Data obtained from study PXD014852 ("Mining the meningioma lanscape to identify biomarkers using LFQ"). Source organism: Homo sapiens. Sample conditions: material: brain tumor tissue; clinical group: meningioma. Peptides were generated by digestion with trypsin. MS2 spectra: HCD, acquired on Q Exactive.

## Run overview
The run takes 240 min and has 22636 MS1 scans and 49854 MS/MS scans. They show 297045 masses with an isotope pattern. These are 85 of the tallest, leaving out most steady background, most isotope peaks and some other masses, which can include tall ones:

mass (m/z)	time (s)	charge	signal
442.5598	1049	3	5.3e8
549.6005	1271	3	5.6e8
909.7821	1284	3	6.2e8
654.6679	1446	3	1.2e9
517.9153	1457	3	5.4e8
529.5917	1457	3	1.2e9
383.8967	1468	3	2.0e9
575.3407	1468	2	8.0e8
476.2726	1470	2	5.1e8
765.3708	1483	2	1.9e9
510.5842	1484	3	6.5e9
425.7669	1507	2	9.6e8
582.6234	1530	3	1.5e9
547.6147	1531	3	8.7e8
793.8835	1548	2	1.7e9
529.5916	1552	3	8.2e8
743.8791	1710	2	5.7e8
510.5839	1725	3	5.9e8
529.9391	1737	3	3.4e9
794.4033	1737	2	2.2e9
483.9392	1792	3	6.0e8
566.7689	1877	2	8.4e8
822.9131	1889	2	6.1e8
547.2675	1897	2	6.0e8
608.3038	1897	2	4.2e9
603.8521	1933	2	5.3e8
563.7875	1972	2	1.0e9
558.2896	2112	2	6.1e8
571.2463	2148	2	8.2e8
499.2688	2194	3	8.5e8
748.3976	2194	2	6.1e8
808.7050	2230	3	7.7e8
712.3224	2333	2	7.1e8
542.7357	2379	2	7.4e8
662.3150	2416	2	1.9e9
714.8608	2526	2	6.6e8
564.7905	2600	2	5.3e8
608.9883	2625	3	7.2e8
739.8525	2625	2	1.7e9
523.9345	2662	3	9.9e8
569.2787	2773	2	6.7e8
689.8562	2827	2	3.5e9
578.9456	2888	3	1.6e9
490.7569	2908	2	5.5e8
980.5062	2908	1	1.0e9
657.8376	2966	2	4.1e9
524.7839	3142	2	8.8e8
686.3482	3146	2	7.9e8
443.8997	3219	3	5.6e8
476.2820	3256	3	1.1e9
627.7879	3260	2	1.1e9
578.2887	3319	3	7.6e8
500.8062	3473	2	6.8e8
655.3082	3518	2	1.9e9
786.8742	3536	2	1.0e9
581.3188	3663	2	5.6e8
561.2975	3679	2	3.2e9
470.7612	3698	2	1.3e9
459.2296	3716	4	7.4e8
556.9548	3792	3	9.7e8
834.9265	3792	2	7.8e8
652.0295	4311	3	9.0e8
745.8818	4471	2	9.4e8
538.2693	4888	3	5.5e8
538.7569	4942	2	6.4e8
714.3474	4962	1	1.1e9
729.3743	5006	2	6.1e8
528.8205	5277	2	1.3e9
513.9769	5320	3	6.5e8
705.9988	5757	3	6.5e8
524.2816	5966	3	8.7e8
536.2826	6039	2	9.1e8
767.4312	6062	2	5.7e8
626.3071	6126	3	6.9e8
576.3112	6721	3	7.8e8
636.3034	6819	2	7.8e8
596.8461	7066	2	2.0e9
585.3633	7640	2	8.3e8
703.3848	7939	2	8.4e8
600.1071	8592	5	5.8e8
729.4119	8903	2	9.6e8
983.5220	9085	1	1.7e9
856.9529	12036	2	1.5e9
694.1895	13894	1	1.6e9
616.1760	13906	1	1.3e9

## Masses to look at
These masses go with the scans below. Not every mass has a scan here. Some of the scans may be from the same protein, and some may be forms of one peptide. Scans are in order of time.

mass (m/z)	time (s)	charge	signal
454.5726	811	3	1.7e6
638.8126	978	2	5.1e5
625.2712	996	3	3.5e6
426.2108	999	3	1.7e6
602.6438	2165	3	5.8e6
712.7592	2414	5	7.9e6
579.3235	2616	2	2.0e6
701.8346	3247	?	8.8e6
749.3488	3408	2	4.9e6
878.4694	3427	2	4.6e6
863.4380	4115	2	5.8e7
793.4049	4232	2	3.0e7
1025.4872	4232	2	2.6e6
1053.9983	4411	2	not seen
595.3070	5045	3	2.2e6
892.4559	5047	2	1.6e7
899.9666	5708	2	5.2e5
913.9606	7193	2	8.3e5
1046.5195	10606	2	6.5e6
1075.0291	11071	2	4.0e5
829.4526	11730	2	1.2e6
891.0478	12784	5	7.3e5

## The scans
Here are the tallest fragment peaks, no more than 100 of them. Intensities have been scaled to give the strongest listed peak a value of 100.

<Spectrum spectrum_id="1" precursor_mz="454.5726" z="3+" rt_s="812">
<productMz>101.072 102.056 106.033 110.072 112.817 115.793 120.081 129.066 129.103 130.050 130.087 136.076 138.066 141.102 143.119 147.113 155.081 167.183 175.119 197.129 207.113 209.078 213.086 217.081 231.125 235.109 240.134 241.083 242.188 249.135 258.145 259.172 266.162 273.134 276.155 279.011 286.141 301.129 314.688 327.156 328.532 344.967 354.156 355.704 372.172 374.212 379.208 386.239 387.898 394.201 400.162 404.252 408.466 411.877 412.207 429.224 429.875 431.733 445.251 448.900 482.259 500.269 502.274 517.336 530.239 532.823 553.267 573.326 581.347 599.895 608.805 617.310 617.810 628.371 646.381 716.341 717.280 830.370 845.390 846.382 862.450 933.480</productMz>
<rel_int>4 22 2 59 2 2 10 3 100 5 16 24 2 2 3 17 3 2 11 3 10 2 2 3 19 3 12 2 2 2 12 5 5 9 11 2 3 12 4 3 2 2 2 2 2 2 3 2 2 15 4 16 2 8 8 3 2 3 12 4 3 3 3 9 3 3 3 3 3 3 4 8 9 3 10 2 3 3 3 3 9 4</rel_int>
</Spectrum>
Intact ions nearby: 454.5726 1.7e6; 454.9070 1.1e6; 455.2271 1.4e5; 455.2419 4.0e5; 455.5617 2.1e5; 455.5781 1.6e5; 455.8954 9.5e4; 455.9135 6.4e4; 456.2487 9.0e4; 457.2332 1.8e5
Peak identities:
102.06  immonium E
110.07  immonium H
129.10  y1-H2O
130.09  y1-NH3
136.08  immonium Y
147.11  y1
249.14  b2-NH3
258.15  y2-H2O
259.17  y4^2
266.16  b2
276.16  y2
314.69  y5-H2O^2
379.21  y6-H2O^2
386.24  y3-H2O
404.25  y3
411.88  y10^3
412.21  y10^3+i
429.22  b3
431.73  y7^2
448.90  parent-NH3^3
482.26  b4-H2O
500.27  b4
517.34  y4
608.81  y10-NH3^2
617.31  y10^2
617.81  y10^2+i
628.37  y5-H2O
646.38  y5
716.34  b6
845.39  b7
862.45  y7
933.48  y8
Call: KHYASEEIKEK (firm, 99%)

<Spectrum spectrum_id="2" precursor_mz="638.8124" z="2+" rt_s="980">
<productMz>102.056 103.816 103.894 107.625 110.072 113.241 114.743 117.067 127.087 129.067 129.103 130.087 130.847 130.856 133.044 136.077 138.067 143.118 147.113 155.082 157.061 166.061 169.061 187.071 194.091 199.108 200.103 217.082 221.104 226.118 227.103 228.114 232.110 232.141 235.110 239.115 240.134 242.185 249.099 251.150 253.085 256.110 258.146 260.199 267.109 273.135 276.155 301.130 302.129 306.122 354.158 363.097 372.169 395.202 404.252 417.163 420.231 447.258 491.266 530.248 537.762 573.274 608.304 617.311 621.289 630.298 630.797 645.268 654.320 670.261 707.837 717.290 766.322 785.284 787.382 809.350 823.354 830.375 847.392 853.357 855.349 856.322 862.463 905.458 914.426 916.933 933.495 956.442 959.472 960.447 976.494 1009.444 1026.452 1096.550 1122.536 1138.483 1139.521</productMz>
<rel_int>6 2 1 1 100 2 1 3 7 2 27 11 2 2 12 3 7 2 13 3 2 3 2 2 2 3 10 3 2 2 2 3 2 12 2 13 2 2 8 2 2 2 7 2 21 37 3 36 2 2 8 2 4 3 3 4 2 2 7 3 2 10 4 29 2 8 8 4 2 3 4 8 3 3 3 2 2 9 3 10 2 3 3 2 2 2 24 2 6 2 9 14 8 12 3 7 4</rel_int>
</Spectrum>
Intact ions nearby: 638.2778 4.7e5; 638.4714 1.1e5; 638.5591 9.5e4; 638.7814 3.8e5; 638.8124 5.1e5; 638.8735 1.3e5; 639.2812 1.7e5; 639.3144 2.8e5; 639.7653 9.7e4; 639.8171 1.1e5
Peak identities:
102.06  immonium E
110.07  immonium H
129.10  y1-H2O
130.09  y1-NH3
136.08  immonium Y
147.11  y1
217.08  SE internal
235.11  YA internal
258.15  y2-H2O
273.14  a2
276.16  y2
301.13  b2
354.16  b3-H2O
372.17  b3
417.16  ASEE internal
447.26  y3
630.30  parent-NH3^2
630.80  parent-NH3^2+i
717.29  b6
830.38  b7
905.46  y7
959.47  y8-NH3
976.49  y8
1122.54  y9-NH3
Call: HYASEEIK[Carbamyl]EK (good, 90%)

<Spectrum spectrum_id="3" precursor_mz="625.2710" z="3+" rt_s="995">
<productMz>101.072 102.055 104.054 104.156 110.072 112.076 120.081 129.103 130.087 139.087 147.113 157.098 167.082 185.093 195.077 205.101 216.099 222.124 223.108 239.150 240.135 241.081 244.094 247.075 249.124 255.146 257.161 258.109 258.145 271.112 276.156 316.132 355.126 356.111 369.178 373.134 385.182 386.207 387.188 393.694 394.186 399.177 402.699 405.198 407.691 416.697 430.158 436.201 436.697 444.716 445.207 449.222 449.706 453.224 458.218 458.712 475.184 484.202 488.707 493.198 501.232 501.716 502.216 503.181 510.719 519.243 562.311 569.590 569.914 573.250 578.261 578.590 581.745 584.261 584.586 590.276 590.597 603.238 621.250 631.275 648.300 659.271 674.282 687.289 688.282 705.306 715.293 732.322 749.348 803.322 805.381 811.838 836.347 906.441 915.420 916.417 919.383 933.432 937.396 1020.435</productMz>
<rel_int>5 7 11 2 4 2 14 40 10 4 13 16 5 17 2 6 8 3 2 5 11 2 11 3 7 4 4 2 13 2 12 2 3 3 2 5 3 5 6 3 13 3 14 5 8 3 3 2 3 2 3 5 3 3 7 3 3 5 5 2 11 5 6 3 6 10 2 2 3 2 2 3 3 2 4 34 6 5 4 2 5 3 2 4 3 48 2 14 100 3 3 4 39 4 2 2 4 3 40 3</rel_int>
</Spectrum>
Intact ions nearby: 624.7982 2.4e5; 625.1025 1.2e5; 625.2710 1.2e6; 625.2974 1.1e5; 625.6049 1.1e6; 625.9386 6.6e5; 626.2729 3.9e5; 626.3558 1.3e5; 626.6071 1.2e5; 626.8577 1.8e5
Peak identities:
101.07  immonium Q
102.06  immonium E
104.05  immonium M
120.08  immonium F
129.10  y1-H2O
130.09  y1-NH3
147.11  y1
185.09  b3-NH3^2
216.10  NE-CO internal
239.15  b2-H2O
240.14  b2-NH3
244.09  NE internal
247.08  MD internal
257.16  b2
258.11  QE internal
258.15  y2-H2O
276.16  y2
355.13  QED-H2O internal
369.18  b3-NH3
373.13  QED internal
386.21  b3
387.19  y3-H2O
405.20  y3
430.16  DANE internal
484.20  b4-NH3
501.23  b4
502.22  y4-NH3
519.24  y4
573.25  y5-NH3
590.28  y5
631.28  b5-NH3
648.30  b5
687.29  y11^2
688.28  y6-NH3
705.31  y6
Call: KQEDFM[Carbamidomethyl]TTMDANEEK (fair, 75%)

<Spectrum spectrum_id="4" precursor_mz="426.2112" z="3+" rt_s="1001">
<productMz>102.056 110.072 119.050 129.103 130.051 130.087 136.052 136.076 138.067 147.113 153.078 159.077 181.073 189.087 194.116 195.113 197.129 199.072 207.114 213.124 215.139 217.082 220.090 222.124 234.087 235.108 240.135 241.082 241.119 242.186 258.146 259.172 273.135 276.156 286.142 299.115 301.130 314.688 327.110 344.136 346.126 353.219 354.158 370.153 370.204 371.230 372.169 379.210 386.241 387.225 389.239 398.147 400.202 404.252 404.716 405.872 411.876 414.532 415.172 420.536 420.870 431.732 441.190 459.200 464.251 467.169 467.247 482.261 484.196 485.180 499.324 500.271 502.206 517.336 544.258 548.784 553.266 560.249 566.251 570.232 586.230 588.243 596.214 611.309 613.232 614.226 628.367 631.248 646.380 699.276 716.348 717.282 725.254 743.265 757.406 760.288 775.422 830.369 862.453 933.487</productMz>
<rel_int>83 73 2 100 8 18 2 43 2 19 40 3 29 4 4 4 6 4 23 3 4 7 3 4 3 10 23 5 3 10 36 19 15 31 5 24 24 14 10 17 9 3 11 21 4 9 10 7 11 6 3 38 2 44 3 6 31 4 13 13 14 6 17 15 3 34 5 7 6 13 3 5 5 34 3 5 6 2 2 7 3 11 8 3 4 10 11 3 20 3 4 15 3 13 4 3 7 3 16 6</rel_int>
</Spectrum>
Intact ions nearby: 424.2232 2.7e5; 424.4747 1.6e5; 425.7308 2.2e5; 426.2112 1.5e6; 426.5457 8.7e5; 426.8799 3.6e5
Against scan 1, the neutral mass is about 85.08 Da lighter. Shared peaks include scan 1's y2, y3, y4, y4^2, y5, y7, y7^2 and y8. Shifted by that mass: scan 1's b2 to 181.07 (b1 here), b3 to 344.14 (b2 here), b6 to 631.25 (b5 here), b7 to 760.29 (b6 here).
Peak identities:
102.06  immonium E
110.07  immonium H
129.10  y1-H2O
130.09  y1-NH3
136.08  immonium Y
147.11  y1
153.08  a1
159.08  AS internal
181.07  b1
189.09  SE-CO internal
194.12  y3-NH3^2
199.07  SE-H2O internal
207.11  YA-CO internal
217.08  SE internal
235.11  YA internal
242.19  IK internal
258.15  y2-H2O
259.17  y4^2
276.16  y2
314.69  y5-H2O^2
344.14  b2
346.13  SEE internal
353.22  EIK-H2O internal
371.23  EIK internal
379.21  y6-H2O^2
386.24  y3-H2O
387.23  y3-NH3
404.25  y3
415.17  b3
420.54  parent-NH3^3
420.87  parent-NH3^3+i
431.73  y7^2
467.25  y8^2
484.20  b4-H2O
499.32  y4-H2O
500.27  EEIK internal
502.21  b4
517.34  y4
548.78  y9^2
613.23  b5-H2O
628.37  y5-H2O
631.25  b5
646.38  y5
757.41  y6-H2O
760.29  b6
775.42  y6
862.45  y7
933.49  y8
Call: [Carbamyl]-HYASEEIKEK (good, 90%)

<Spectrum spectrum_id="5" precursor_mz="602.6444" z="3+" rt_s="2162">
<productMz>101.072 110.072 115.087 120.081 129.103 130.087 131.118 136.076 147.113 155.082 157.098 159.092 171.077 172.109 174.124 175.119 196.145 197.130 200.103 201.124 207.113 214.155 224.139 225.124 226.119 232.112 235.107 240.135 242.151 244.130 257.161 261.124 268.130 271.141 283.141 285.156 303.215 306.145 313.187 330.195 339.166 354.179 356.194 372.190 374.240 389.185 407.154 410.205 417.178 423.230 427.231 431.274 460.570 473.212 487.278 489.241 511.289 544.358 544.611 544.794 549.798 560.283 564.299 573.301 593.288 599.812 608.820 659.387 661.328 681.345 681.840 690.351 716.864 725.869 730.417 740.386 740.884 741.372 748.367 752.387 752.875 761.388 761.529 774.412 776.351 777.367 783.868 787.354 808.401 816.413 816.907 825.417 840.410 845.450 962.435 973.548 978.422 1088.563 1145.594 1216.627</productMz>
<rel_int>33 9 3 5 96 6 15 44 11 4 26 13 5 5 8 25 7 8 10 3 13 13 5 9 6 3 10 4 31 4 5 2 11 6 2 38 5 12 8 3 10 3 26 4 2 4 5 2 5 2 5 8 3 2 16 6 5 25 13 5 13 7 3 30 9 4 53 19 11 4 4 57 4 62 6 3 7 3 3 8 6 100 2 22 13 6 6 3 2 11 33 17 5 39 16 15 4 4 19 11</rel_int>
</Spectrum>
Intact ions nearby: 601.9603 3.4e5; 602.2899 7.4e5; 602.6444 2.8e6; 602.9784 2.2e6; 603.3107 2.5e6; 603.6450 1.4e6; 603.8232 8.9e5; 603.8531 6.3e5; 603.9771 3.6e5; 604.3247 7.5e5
Peak identities:
101.07  immonium Q
129.10  a1
136.08  immonium Y
157.10  b1
172.11  QA-CO internal
175.12  y1
200.10  QA internal
207.11  AY-CO internal
214.16  IQ-CO internal
235.11  AY internal
242.15  IQ internal
244.13  DK internal
257.16  a2
268.13  b2-NH3
271.14  QAA internal
285.16  b2
303.22  y2
306.15  AAY internal
330.20  y5^2
339.17  b3-NH3
356.19  b3
372.19  AGDK internal
407.15  YAGD internal
410.21  b4-NH3
423.23  y7^2
427.23  b4
431.27  y3
487.28  y8^2
544.36  y4
544.79  y9^2
564.30  y10-H2O^2
573.30  y10^2
599.81  y11-H2O^2
608.82  y11^2
659.39  y5
661.33  b6
681.35  y12-H2O^2
681.84  y12-NH3^2
690.35  y12^2
716.86  y13-H2O^2
725.87  y13^2
752.39  y14-H2O^2
752.88  y14-NH3^2
761.39  y14^2
774.41  y6
816.41  b15^2
816.91  y15-NH3^2
825.42  y15^2
845.45  y7
973.55  y8
1088.56  y9
1145.59  y10
1216.63  y11
Call: [Carbamyl]-LQAAYAGDKADDIQKR (fair, 80%)

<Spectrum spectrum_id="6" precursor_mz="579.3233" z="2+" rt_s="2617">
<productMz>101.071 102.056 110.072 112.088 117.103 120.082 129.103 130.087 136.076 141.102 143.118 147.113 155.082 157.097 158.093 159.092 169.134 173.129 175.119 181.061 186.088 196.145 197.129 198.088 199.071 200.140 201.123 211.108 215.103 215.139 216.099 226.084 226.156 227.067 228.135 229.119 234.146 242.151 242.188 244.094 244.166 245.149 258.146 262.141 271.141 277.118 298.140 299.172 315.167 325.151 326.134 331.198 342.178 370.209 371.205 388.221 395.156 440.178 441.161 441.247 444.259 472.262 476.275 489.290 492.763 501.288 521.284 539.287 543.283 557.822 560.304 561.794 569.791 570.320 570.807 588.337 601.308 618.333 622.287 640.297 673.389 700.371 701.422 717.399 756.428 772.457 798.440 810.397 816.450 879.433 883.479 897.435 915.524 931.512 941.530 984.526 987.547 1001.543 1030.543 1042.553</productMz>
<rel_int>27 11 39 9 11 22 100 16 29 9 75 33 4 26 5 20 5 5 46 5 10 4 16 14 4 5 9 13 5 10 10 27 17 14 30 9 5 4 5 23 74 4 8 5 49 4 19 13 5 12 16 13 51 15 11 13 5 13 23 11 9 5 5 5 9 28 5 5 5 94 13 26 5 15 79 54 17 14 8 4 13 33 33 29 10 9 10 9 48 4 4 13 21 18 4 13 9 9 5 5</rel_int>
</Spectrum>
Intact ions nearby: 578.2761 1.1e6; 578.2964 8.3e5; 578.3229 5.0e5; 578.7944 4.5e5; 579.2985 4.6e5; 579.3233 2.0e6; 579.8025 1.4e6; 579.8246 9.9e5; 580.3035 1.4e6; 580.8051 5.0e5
Peak identities:
102.06  immonium E
112.09  immonium R-NH3
129.10  a1
157.10  b1
158.09  y1-NH3
175.12  y1
271.14  b2
325.15  b3-NH3
342.18  b3
441.25  b4
444.26  y8^2
472.26  y4-NH3
489.29  y4
492.76  y9-NH3^2
570.32  parent-H2O^2
570.81  parent-NH3^2
601.31  y5-NH3
618.33  y5
700.37  y6-NH3
717.40  y6
810.40  b8-NH3
984.53  y9-NH3
1001.54  y9
Call: [Carbamyl]-INAVVETGRR (good, 90%)

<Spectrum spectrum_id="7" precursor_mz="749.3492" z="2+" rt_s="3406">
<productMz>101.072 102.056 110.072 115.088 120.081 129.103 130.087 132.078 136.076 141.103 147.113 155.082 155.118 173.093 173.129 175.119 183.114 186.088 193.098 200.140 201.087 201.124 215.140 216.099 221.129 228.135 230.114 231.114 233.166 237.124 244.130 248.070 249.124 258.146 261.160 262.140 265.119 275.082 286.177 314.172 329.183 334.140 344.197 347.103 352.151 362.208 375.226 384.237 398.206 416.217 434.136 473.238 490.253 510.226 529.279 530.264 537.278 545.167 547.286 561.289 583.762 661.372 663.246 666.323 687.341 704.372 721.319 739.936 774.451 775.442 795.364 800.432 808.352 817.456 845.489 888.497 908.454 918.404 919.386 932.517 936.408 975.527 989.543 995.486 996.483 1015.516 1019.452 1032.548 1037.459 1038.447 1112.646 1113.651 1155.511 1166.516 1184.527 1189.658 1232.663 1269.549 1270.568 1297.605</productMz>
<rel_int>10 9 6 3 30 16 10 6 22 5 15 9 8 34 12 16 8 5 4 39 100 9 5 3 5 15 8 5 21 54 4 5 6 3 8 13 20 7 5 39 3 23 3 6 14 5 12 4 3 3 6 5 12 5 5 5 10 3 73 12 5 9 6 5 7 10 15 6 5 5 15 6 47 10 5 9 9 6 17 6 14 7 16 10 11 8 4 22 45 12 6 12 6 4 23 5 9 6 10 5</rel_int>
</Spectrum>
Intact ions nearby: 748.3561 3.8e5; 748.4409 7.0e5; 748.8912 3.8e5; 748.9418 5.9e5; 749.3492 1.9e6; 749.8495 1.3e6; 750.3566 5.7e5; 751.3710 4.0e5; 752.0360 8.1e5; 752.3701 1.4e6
Peak identities:
101.07  immonium Q
102.06  immonium E
120.08  immonium F
129.10  y1-H2O
130.09  y1-NH3
147.11  y1
173.09  a2
201.09  b2
244.13  y2-H2O
262.14  y2
286.18  a3
314.17  b3
344.20  LFT-H2O internal
347.10  C[Carbamidomethyl]AD internal
362.21  LFT internal
375.23  y3
434.14  SC[Carbamidomethyl]AD internal
490.25  y4
510.23  y9-H2O^2
561.29  y5
583.76  y10-H2O^2
721.32  y6
808.35  y7
918.40  y8-H2O
936.41  y8
1019.45  y9-H2O
1037.46  y9
1166.52  y10-H2O
1184.53  y10
1297.61  y11
Call: AELFTQSC[Carbamidomethyl]ADLDK (firm, 99%)

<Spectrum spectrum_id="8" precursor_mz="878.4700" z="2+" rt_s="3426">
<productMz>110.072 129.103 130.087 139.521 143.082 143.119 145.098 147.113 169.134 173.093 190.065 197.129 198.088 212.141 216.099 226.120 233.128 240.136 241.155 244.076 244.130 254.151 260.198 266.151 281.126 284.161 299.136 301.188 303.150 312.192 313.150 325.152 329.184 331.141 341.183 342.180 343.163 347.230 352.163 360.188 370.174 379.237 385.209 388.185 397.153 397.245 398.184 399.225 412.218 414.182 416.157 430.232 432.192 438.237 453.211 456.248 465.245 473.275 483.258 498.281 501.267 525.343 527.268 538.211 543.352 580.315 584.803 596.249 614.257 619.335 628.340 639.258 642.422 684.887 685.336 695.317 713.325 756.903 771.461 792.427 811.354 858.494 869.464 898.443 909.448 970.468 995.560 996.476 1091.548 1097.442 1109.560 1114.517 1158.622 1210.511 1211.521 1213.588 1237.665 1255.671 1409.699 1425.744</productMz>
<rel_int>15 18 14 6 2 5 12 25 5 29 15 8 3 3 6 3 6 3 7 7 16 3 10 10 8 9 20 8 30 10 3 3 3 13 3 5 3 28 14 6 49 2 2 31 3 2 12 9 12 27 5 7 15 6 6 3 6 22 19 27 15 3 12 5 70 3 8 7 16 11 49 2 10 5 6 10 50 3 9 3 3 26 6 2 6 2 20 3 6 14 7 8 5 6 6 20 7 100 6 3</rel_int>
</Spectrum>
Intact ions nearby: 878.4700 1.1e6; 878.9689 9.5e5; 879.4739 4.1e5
Peak identities:
110.07  immonium H
129.10  y1-H2O
130.09  y1-NH3
143.08  AA internal
145.10  a2
147.11  y1
169.13  VP-CO internal
173.09  b2
197.13  VP internal
198.09  ASG-H2O internal
216.10  ASG internal
226.12  b3-H2O
244.13  b3
260.20  y2
266.15  PVS-H2O internal
284.16  PVS internal
313.15  b4-H2O
329.18  ASGI internal
347.23  y3
360.19  a5
370.17  b5-H2O
388.19  b5
397.25  PVSL internal
398.18  PYH internal
453.21  HSEV internal
473.28  a6
483.26  b6-H2O
498.28  y9^2
501.27  b6
525.34  y5-H2O
543.35  y5
580.32  b7-H2O
614.26  PYHSE internal
619.34  y11-H2O^2
628.34  y11^2
642.42  y6
684.89  y12^2
713.33  PYHSEV internal
756.90  y14^2
771.46  y7
792.43  y15^2
858.49  y8
869.46  parent-H2O^2
898.44  b9
995.56  y9
1114.52  b11
1158.62  y10
1213.59  b12
1237.67  y11-H2O
1255.67  y11
1409.70  b14
Call: TAASGIPYHSEVPVSLK (firm, 99%)

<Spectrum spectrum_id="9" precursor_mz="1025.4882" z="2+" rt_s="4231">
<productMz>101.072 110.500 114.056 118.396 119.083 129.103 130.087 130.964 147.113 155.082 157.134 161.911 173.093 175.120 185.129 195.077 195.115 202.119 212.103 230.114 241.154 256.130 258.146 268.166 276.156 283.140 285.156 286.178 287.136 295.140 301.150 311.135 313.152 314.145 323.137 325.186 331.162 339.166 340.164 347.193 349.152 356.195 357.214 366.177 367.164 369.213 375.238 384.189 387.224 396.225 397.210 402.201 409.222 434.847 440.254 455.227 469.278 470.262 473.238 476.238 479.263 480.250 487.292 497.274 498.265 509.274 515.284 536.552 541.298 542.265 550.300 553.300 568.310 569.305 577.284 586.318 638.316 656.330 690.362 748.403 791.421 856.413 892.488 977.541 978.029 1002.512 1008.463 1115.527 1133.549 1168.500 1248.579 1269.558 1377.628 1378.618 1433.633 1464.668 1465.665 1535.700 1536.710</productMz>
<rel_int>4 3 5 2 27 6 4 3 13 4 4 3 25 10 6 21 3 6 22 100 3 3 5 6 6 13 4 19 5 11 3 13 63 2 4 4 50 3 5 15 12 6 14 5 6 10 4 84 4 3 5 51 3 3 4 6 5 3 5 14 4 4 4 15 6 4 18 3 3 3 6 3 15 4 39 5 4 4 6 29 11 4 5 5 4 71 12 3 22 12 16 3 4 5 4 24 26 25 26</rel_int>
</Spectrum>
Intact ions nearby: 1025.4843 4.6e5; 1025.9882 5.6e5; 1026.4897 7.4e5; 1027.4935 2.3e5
Peak identities:
101.07  immonium Q
129.10  y1-H2O
130.09  y1-NH3
147.11  y1
155.08  TA-H2O internal
157.13  AI-CO internal
173.09  TA internal
185.13  AI internal
202.12  a2
212.10  b2-H2O
230.11  b2
258.15  y2-H2O
268.17  TAI-H2O internal
276.16  y2
283.14  QTA-H2O internal
286.18  TAI internal
301.15  QTA internal
313.15  b3-H2O
331.16  b3
347.19  y3
357.21  TAIA internal
384.19  b4-H2O
402.20  b4
476.24  y4
487.29  a5
497.27  b5-H2O
498.27  b5-NH3
515.28  b5
568.31  b6-H2O
577.28  y5
586.32  b6
656.33  b7-NH3
690.36  y6
791.42  y7
1002.51  y9
1115.53  y10-H2O
1133.55  y10
1248.58  y11
1377.63  y12
1464.67  y13
1465.67  y13+i
1535.70  y14
1536.71  y14+i
Call: TQTAIASEDMPNTLTEAEK (firm, 99%)

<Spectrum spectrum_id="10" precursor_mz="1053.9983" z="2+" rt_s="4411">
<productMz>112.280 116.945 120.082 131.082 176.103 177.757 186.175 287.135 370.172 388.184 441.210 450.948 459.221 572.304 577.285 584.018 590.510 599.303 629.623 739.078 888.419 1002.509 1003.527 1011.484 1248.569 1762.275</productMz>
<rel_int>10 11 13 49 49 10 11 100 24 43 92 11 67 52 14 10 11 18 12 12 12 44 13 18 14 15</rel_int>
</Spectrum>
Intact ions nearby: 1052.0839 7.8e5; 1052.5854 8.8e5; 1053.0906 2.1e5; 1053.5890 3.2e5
Peak identities:
131.08  a1
287.14  b2
370.17  b3-H2O
388.18  b3
441.21  b4-H2O
459.22  b4
572.30  b5
577.29  y5
888.42  y8-NH3
1002.51  y9
1248.57  y11
Call: [Carbamidomethyl]-TQTAIASEDMPNTLTEAEK (tentative, 40%)

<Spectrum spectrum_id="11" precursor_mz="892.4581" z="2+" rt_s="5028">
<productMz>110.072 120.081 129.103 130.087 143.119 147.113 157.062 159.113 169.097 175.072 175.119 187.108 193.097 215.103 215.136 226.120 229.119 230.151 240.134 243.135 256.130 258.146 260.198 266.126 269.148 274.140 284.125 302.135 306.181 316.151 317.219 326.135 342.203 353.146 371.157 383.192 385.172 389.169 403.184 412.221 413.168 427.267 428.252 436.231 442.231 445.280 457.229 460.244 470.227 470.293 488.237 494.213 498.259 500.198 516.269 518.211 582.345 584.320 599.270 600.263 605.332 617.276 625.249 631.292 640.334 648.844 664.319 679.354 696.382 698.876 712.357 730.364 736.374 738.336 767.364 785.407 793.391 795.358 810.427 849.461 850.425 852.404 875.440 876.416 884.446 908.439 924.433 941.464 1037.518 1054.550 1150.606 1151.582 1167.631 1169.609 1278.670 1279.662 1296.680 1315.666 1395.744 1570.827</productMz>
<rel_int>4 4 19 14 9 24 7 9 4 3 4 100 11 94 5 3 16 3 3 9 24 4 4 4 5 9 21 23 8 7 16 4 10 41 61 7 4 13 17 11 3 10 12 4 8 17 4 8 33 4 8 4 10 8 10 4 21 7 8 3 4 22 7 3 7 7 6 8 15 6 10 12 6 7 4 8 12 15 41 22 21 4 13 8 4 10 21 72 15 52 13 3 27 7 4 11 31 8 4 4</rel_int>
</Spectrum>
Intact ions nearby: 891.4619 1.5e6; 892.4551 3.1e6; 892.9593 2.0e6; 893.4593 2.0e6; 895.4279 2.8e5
Peak identities:
110.07  immonium H
129.10  y1-H2O
130.09  y1-NH3
147.11  y1
157.06  SS-H2O internal
175.07  SS internal
187.11  a2
215.10  b2
229.12  VE internal
243.14  EL internal
260.20  y2
266.13  HQ internal
274.14  a3
284.13  b3-H2O
302.14  b3
316.15  SVE internal
317.22  y3
342.20  VEL internal
371.16  b4-H2O
389.17  b4
403.18  SSVE internal
427.27  y4-H2O
428.25  y4-NH3
436.23  HQGI internal
445.28  y4
460.24  a5
470.23  b5-H2O
488.24  b5
494.21  NNHQ internal
584.32  y10^2
599.27  b6-H2O
617.28  b6
640.33  y11-NH3^2
648.84  y11^2
679.35  y6-NH3
696.38  y6
712.36  b7-H2O
730.36  b7
785.41  y14^2
793.39  y7-NH3
810.43  y7
924.43  y8-NH3
941.46  y8
1037.52  y9-NH3
1054.55  y9
1150.61  y10-NH3
1167.63  y10
1278.67  y11-H2O
1279.66  y11-NH3
1296.68  y11
1395.74  y12
Call: DVSSVELLMNNHQGIK (firm, 99%)

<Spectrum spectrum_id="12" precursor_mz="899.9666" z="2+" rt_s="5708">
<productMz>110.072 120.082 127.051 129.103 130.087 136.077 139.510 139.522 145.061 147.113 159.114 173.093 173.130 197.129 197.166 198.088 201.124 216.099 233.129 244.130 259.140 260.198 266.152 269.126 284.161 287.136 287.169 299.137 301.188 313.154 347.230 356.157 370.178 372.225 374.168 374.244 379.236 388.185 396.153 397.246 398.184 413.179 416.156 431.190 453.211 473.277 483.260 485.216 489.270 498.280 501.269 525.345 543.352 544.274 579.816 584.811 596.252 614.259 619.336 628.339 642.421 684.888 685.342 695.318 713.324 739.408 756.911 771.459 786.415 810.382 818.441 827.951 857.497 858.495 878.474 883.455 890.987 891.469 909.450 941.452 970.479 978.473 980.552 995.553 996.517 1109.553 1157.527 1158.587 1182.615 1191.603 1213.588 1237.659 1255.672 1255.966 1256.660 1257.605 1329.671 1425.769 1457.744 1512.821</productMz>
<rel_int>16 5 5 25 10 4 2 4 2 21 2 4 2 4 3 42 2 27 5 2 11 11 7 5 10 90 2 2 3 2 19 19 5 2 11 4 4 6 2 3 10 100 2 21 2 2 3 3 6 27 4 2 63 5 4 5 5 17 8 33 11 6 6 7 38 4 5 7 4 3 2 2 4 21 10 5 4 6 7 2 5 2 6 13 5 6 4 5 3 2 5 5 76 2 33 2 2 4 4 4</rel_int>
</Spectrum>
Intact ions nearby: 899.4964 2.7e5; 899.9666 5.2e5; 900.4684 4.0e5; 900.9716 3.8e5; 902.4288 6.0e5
Against scan 8, the neutral mass is about 42.99 Da heavier. The peaks in common include scan 8's y7, y8, y9, y9^2, y11, y11^2, y12^2 and y14^2. Shifted by that mass: scan 8's b5 to 431.19, b6 to 544.27, b9 to 941.45, b11 to 1157.53.
Peak identities:
110.07  immonium H
129.10  y1-H2O
130.09  y1-NH3
136.08  immonium Y
145.06  b1
147.11  y1
173.13  SL-CO internal
197.13  VP internal
198.09  b2-H2O
201.12  SL internal
216.10  b2
259.14  a3
260.20  y2
266.15  PVS-H2O internal
269.13  b3-H2O
284.16  PVS internal
287.14  b3
347.23  y3
356.16  b4-H2O
374.17  b4
397.25  PVSL internal
398.18  PYH internal
413.18  b5-H2O
431.19  b5
453.21  HSEV internal
485.22  PYHS internal
498.28  y9^2
525.35  y5-H2O
543.35  y5
544.27  b6
579.82  y10^2
614.26  PYHSE internal
619.34  y11-H2O^2
628.34  y11^2
642.42  y6
684.89  y12^2
713.32  PYHSEV internal
756.91  y14^2
771.46  y7
827.95  y16^2
858.50  y8
941.45  b9
995.55  y9
1157.53  b11
1237.66  y11-H2O
1255.67  y11
1425.77  y13
1512.82  y14
Call: [Carbamyl]-TAASGIPYHSEVPVSLK (good, 90%)

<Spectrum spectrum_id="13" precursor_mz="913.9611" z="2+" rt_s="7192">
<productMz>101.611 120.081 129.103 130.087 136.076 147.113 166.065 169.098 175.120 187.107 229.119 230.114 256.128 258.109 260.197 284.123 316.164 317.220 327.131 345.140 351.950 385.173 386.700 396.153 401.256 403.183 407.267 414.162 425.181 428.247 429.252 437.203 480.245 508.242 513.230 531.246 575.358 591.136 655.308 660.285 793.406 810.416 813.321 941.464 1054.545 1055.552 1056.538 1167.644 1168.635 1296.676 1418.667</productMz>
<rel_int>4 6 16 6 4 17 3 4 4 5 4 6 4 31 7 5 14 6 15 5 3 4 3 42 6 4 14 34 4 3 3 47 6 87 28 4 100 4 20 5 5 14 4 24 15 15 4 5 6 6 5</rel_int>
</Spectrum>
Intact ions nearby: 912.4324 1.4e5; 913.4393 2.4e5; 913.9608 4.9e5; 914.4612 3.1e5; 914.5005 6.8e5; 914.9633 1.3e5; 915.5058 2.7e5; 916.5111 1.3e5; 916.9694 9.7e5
Relative to scan 11, this peptide measures about 43.01 Da heavier. The peaks in common include scan 11's y1, y2, y3, y7, y8, y9, y10 and y11. Moved by the same mass: that scan's b2 to 258.11, b3 to 345.14, b5 to 531.25, b6 to 660.29.
Peak identities:
129.10  y1-H2O
130.09  y1-NH3
147.11  y1
230.11  a2
258.11  b2
260.20  y2
317.22  y3
327.13  b3-H2O
345.14  b3
403.18  SSVE internal
414.16  b4-H2O
428.25  y4-NH3
513.23  b5-H2O
531.25  b5
660.29  b6
793.41  y7-NH3
810.42  y7
941.46  y8
1054.55  y9
1055.55  y9+i
1167.64  y10
1296.68  y11
Call: [Carbamyl]-DVSSVELLMNNHQGIK (good, 85%)

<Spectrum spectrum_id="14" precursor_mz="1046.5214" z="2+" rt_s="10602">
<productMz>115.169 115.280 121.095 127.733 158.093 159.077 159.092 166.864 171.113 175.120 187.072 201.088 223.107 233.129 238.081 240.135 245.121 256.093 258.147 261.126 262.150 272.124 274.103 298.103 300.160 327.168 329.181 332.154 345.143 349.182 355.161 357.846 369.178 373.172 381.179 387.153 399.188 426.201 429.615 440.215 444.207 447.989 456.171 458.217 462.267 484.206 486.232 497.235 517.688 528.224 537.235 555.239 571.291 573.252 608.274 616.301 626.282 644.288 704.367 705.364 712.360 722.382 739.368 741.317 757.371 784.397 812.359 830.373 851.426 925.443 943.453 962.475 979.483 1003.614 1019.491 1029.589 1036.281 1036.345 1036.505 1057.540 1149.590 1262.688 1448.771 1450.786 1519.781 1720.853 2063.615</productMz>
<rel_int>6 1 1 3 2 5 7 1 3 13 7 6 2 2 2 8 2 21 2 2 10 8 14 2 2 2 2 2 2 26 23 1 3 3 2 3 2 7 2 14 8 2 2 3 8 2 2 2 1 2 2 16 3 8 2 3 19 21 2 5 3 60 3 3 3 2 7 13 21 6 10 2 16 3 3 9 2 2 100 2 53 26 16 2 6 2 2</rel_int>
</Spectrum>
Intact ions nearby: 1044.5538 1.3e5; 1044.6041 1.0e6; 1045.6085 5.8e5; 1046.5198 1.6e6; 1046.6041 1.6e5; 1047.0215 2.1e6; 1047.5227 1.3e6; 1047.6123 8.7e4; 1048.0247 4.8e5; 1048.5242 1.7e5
Peak identities:
158.09  y1-NH3
159.08  a2
159.09  immonium W
171.11  VA internal
175.12  y1
187.07  b2
201.09  AE internal
240.14  ASV-H2O internal
245.12  y2-NH3
256.09  b3-H2O
258.15  ASV internal
262.15  y2
272.12  AEA internal
274.10  b3
329.18  ASVA internal
332.15  y3-NH3
349.18  y3
355.16  b4-H2O
373.17  b4
426.20  b5-H2O
444.21  b5
462.27  y4
555.24  b6-H2O
573.25  b6
626.28  b7-H2O
644.29  b7
704.37  y6-H2O
722.38  y6
812.36  b8-H2O
830.37  b8
851.43  y7
925.44  b9-H2O
943.45  b9
979.48  y8
1036.51  y9
1149.59  y10
1519.78  y13
Call: DASVAEAWLLGQEPYLSSR (firm, 99%)

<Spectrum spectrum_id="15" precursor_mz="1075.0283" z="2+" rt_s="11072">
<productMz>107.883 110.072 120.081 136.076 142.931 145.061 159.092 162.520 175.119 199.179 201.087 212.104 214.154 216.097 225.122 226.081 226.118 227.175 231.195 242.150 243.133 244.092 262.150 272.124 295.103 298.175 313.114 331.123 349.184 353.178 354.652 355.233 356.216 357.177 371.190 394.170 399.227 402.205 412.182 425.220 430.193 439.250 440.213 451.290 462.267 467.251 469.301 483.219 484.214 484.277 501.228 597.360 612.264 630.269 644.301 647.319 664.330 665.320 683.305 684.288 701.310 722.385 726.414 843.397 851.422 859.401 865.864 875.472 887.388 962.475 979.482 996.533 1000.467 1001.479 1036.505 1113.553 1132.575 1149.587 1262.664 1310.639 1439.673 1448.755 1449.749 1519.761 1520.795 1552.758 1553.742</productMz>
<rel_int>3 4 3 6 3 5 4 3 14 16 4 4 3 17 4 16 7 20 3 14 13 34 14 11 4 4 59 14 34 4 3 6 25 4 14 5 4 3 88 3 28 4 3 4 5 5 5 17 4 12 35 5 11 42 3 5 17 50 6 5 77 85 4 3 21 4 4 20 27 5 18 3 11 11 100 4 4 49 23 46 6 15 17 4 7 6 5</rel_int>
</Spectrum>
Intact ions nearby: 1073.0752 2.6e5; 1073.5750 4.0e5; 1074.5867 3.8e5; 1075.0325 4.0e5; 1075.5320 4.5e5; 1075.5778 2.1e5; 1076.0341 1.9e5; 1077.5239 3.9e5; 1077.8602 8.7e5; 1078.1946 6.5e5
Relative to scan 14, the neutral mass is about 57.01 Da heavier. The peaks in common include that scan's y2, y3, y4, y6, y7, y8, y9 and y10. Moved by the same mass: that scan's b2 to 244.09, b3 to 331.12, b4 to 430.19, b5 to 501.23, b6 to 630.27.
Peak identities:
136.08  immonium Y
145.06  a1
159.09  immonium W
175.12  y1
199.18  LL-CO internal
201.09  AE internal
216.10  a2
226.08  b2-H2O
227.18  LL internal
244.09  b2
262.15  y2
272.12  AEA internal
313.11  b3-H2O
331.12  b3
349.18  y3
371.19  VAEA internal
412.18  b4-H2O
430.19  b4
462.27  y4
483.22  b5-H2O
501.23  b5
612.26  b6-H2O
630.27  b6
683.31  b7-H2O
701.31  b7
722.39  y6
851.42  y7
887.39  b8
979.48  y8
1000.47  b9
1001.48  b9+i
1036.51  y9
1113.55  b10
1132.58  y10-NH3
1149.59  y10
1262.66  y11
1448.76  y12
1449.75  y12+i
Call: [Carbamidomethyl]-DASVAEAWLLGQEPYLSSR (fair, 70%)

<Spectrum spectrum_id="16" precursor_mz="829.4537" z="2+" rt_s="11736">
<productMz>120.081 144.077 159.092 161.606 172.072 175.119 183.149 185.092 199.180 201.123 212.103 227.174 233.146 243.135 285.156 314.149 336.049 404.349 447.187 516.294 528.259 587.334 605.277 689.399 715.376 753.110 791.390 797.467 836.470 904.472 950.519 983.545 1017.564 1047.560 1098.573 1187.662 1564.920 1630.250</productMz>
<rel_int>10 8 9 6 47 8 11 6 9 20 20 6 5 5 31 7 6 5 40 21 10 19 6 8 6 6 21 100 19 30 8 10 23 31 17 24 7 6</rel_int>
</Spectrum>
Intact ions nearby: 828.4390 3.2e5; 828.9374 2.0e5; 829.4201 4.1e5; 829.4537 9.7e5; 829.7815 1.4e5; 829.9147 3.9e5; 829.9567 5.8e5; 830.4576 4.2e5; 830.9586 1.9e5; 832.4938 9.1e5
Peak identities:
144.08  a1
159.09  immonium W
172.07  b1
175.12  y1
285.16  b2
528.26  b4
791.39  y6
904.47  y7
1017.56  y8
1187.66  y10
Call: [Carbamyl]-QLWGLLIEETEKR (good, 90%)

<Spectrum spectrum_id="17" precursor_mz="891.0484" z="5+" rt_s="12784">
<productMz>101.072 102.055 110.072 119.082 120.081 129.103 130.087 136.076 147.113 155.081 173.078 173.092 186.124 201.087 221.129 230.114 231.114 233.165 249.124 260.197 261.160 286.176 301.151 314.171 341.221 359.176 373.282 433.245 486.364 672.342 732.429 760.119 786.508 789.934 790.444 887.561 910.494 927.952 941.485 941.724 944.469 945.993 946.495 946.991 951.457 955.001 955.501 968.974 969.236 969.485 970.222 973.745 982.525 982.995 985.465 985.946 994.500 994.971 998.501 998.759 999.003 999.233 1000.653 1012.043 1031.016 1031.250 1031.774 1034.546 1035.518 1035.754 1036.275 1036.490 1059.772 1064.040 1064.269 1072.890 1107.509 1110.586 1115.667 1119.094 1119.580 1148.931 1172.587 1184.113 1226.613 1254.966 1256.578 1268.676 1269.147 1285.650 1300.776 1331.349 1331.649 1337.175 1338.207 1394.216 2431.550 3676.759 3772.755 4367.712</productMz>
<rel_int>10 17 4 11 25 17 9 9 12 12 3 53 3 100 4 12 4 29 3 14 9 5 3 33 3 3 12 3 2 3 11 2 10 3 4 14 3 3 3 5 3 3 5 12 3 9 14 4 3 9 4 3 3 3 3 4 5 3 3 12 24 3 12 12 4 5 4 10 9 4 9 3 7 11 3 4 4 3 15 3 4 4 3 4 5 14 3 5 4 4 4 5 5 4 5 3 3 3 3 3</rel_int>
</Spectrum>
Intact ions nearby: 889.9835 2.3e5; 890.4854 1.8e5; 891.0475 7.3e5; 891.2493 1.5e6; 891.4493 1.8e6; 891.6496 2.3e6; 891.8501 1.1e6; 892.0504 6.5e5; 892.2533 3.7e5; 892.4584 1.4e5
Relative to scan 7, the neutral mass is about 2953.52 Da heavier. Shared peaks include scan 7's b2, b3 and y1.
Peak identities:
101.07  immonium Q
102.06  immonium E
110.07  immonium H
120.08  immonium F
129.10  y1-H2O
130.09  y1-NH3
136.08  immonium Y
147.11  y1
173.09  a2
186.12  GK internal
201.09  b2
221.13  FT-CO internal
230.11  TQ internal
231.11  FT-H2O internal
233.17  LF-CO internal
249.12  FT internal
260.20  y2
261.16  LF internal
286.18  a3
301.15  GKD internal
314.17  b3
341.22  NIL internal
373.28  y3
486.36  y4
672.34  b6-H2O
732.43  y13^2
786.51  y7
789.93  y14^2
887.56  y8
945.99  y17-H2O^2
946.50  y17-NH3^2
955.00  y17^2
955.50  y17^2+i
1000.65  y9
1110.59  y20-NH3^2
1115.67  y10
1119.09  y20^2
1268.68  y23^2
1300.78  y12
1337.18  y24^2
Call: AELFTQSC[Carbamidomethyl]ADLDKWLHGLESQIQSDDYGKDLTSVNILLK (good, 90%)

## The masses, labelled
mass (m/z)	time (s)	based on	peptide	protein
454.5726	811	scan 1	KHYASEEIKEK	SPTBN1
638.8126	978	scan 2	HYASEEIK[Carbamyl]EK	SPTBN1
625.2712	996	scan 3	KQEDFM[Carbamidomethyl]TTMDANEEK (uncertain)	SPTBN1, if the peptide is right
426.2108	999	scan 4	[Carbamyl]-HYASEEIKEK	SPTBN1
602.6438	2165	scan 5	[Carbamyl]-LQAAYAGDKADDIQKR (uncertain)	SPTBN1, if the peptide is right
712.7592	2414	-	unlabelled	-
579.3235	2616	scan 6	[Carbamyl]-INAVVETGRR	SPTBN1
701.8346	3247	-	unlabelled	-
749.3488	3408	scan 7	AELFTQSC[Carbamidomethyl]ADLDK	SPTBN1
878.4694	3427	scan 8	TAASGIPYHSEVPVSLK	SPTBN1
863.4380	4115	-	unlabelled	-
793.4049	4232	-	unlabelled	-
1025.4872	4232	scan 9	TQTAIASEDMPNTLTEAEK	SPTBN1
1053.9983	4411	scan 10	[Carbamidomethyl]-TQTAIASEDMPNTLTEAEK (only a guess)	SPTBN1, if the peptide is right
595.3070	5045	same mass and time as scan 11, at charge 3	DVSSVELLMNNHQGIK	SPTBN1
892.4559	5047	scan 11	DVSSVELLMNNHQGIK	SPTBN1
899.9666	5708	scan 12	[Carbamyl]-TAASGIPYHSEVPVSLK	SPTBN1
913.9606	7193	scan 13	[Carbamyl]-DVSSVELLMNNHQGIK	SPTBN1
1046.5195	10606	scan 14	DASVAEAWLLGQEPYLSSR	SPTBN1
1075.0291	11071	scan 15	[Carbamidomethyl]-DASVAEAWLLGQEPYLSSR (uncertain)	SPTBN1, if the peptide is right
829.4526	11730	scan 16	[Carbamyl]-QLWGLLIEETEKR	SPTBN1
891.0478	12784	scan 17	AELFTQSC[Carbamidomethyl]ADLDKWLHGLESQIQSDDYGKDLTSVNILLK	SPTBN1

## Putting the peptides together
- Scans 1, 2, 4, 6, 7, 8, 9, 11, 12, 13, 14, 16 and 17: 10 peptides of Spectrin beta chain, non-erythrocytic 1 (SPTBN1, Q01082). These scans cover residues 1081-1099, 1225-1234, 1382-1420, 1572-1584, 1942-1957, 1981-1991, 2025-2043 and 2242-2258 of its 2364 residues. Scans 3, 5, 10 and 15 may belong here too.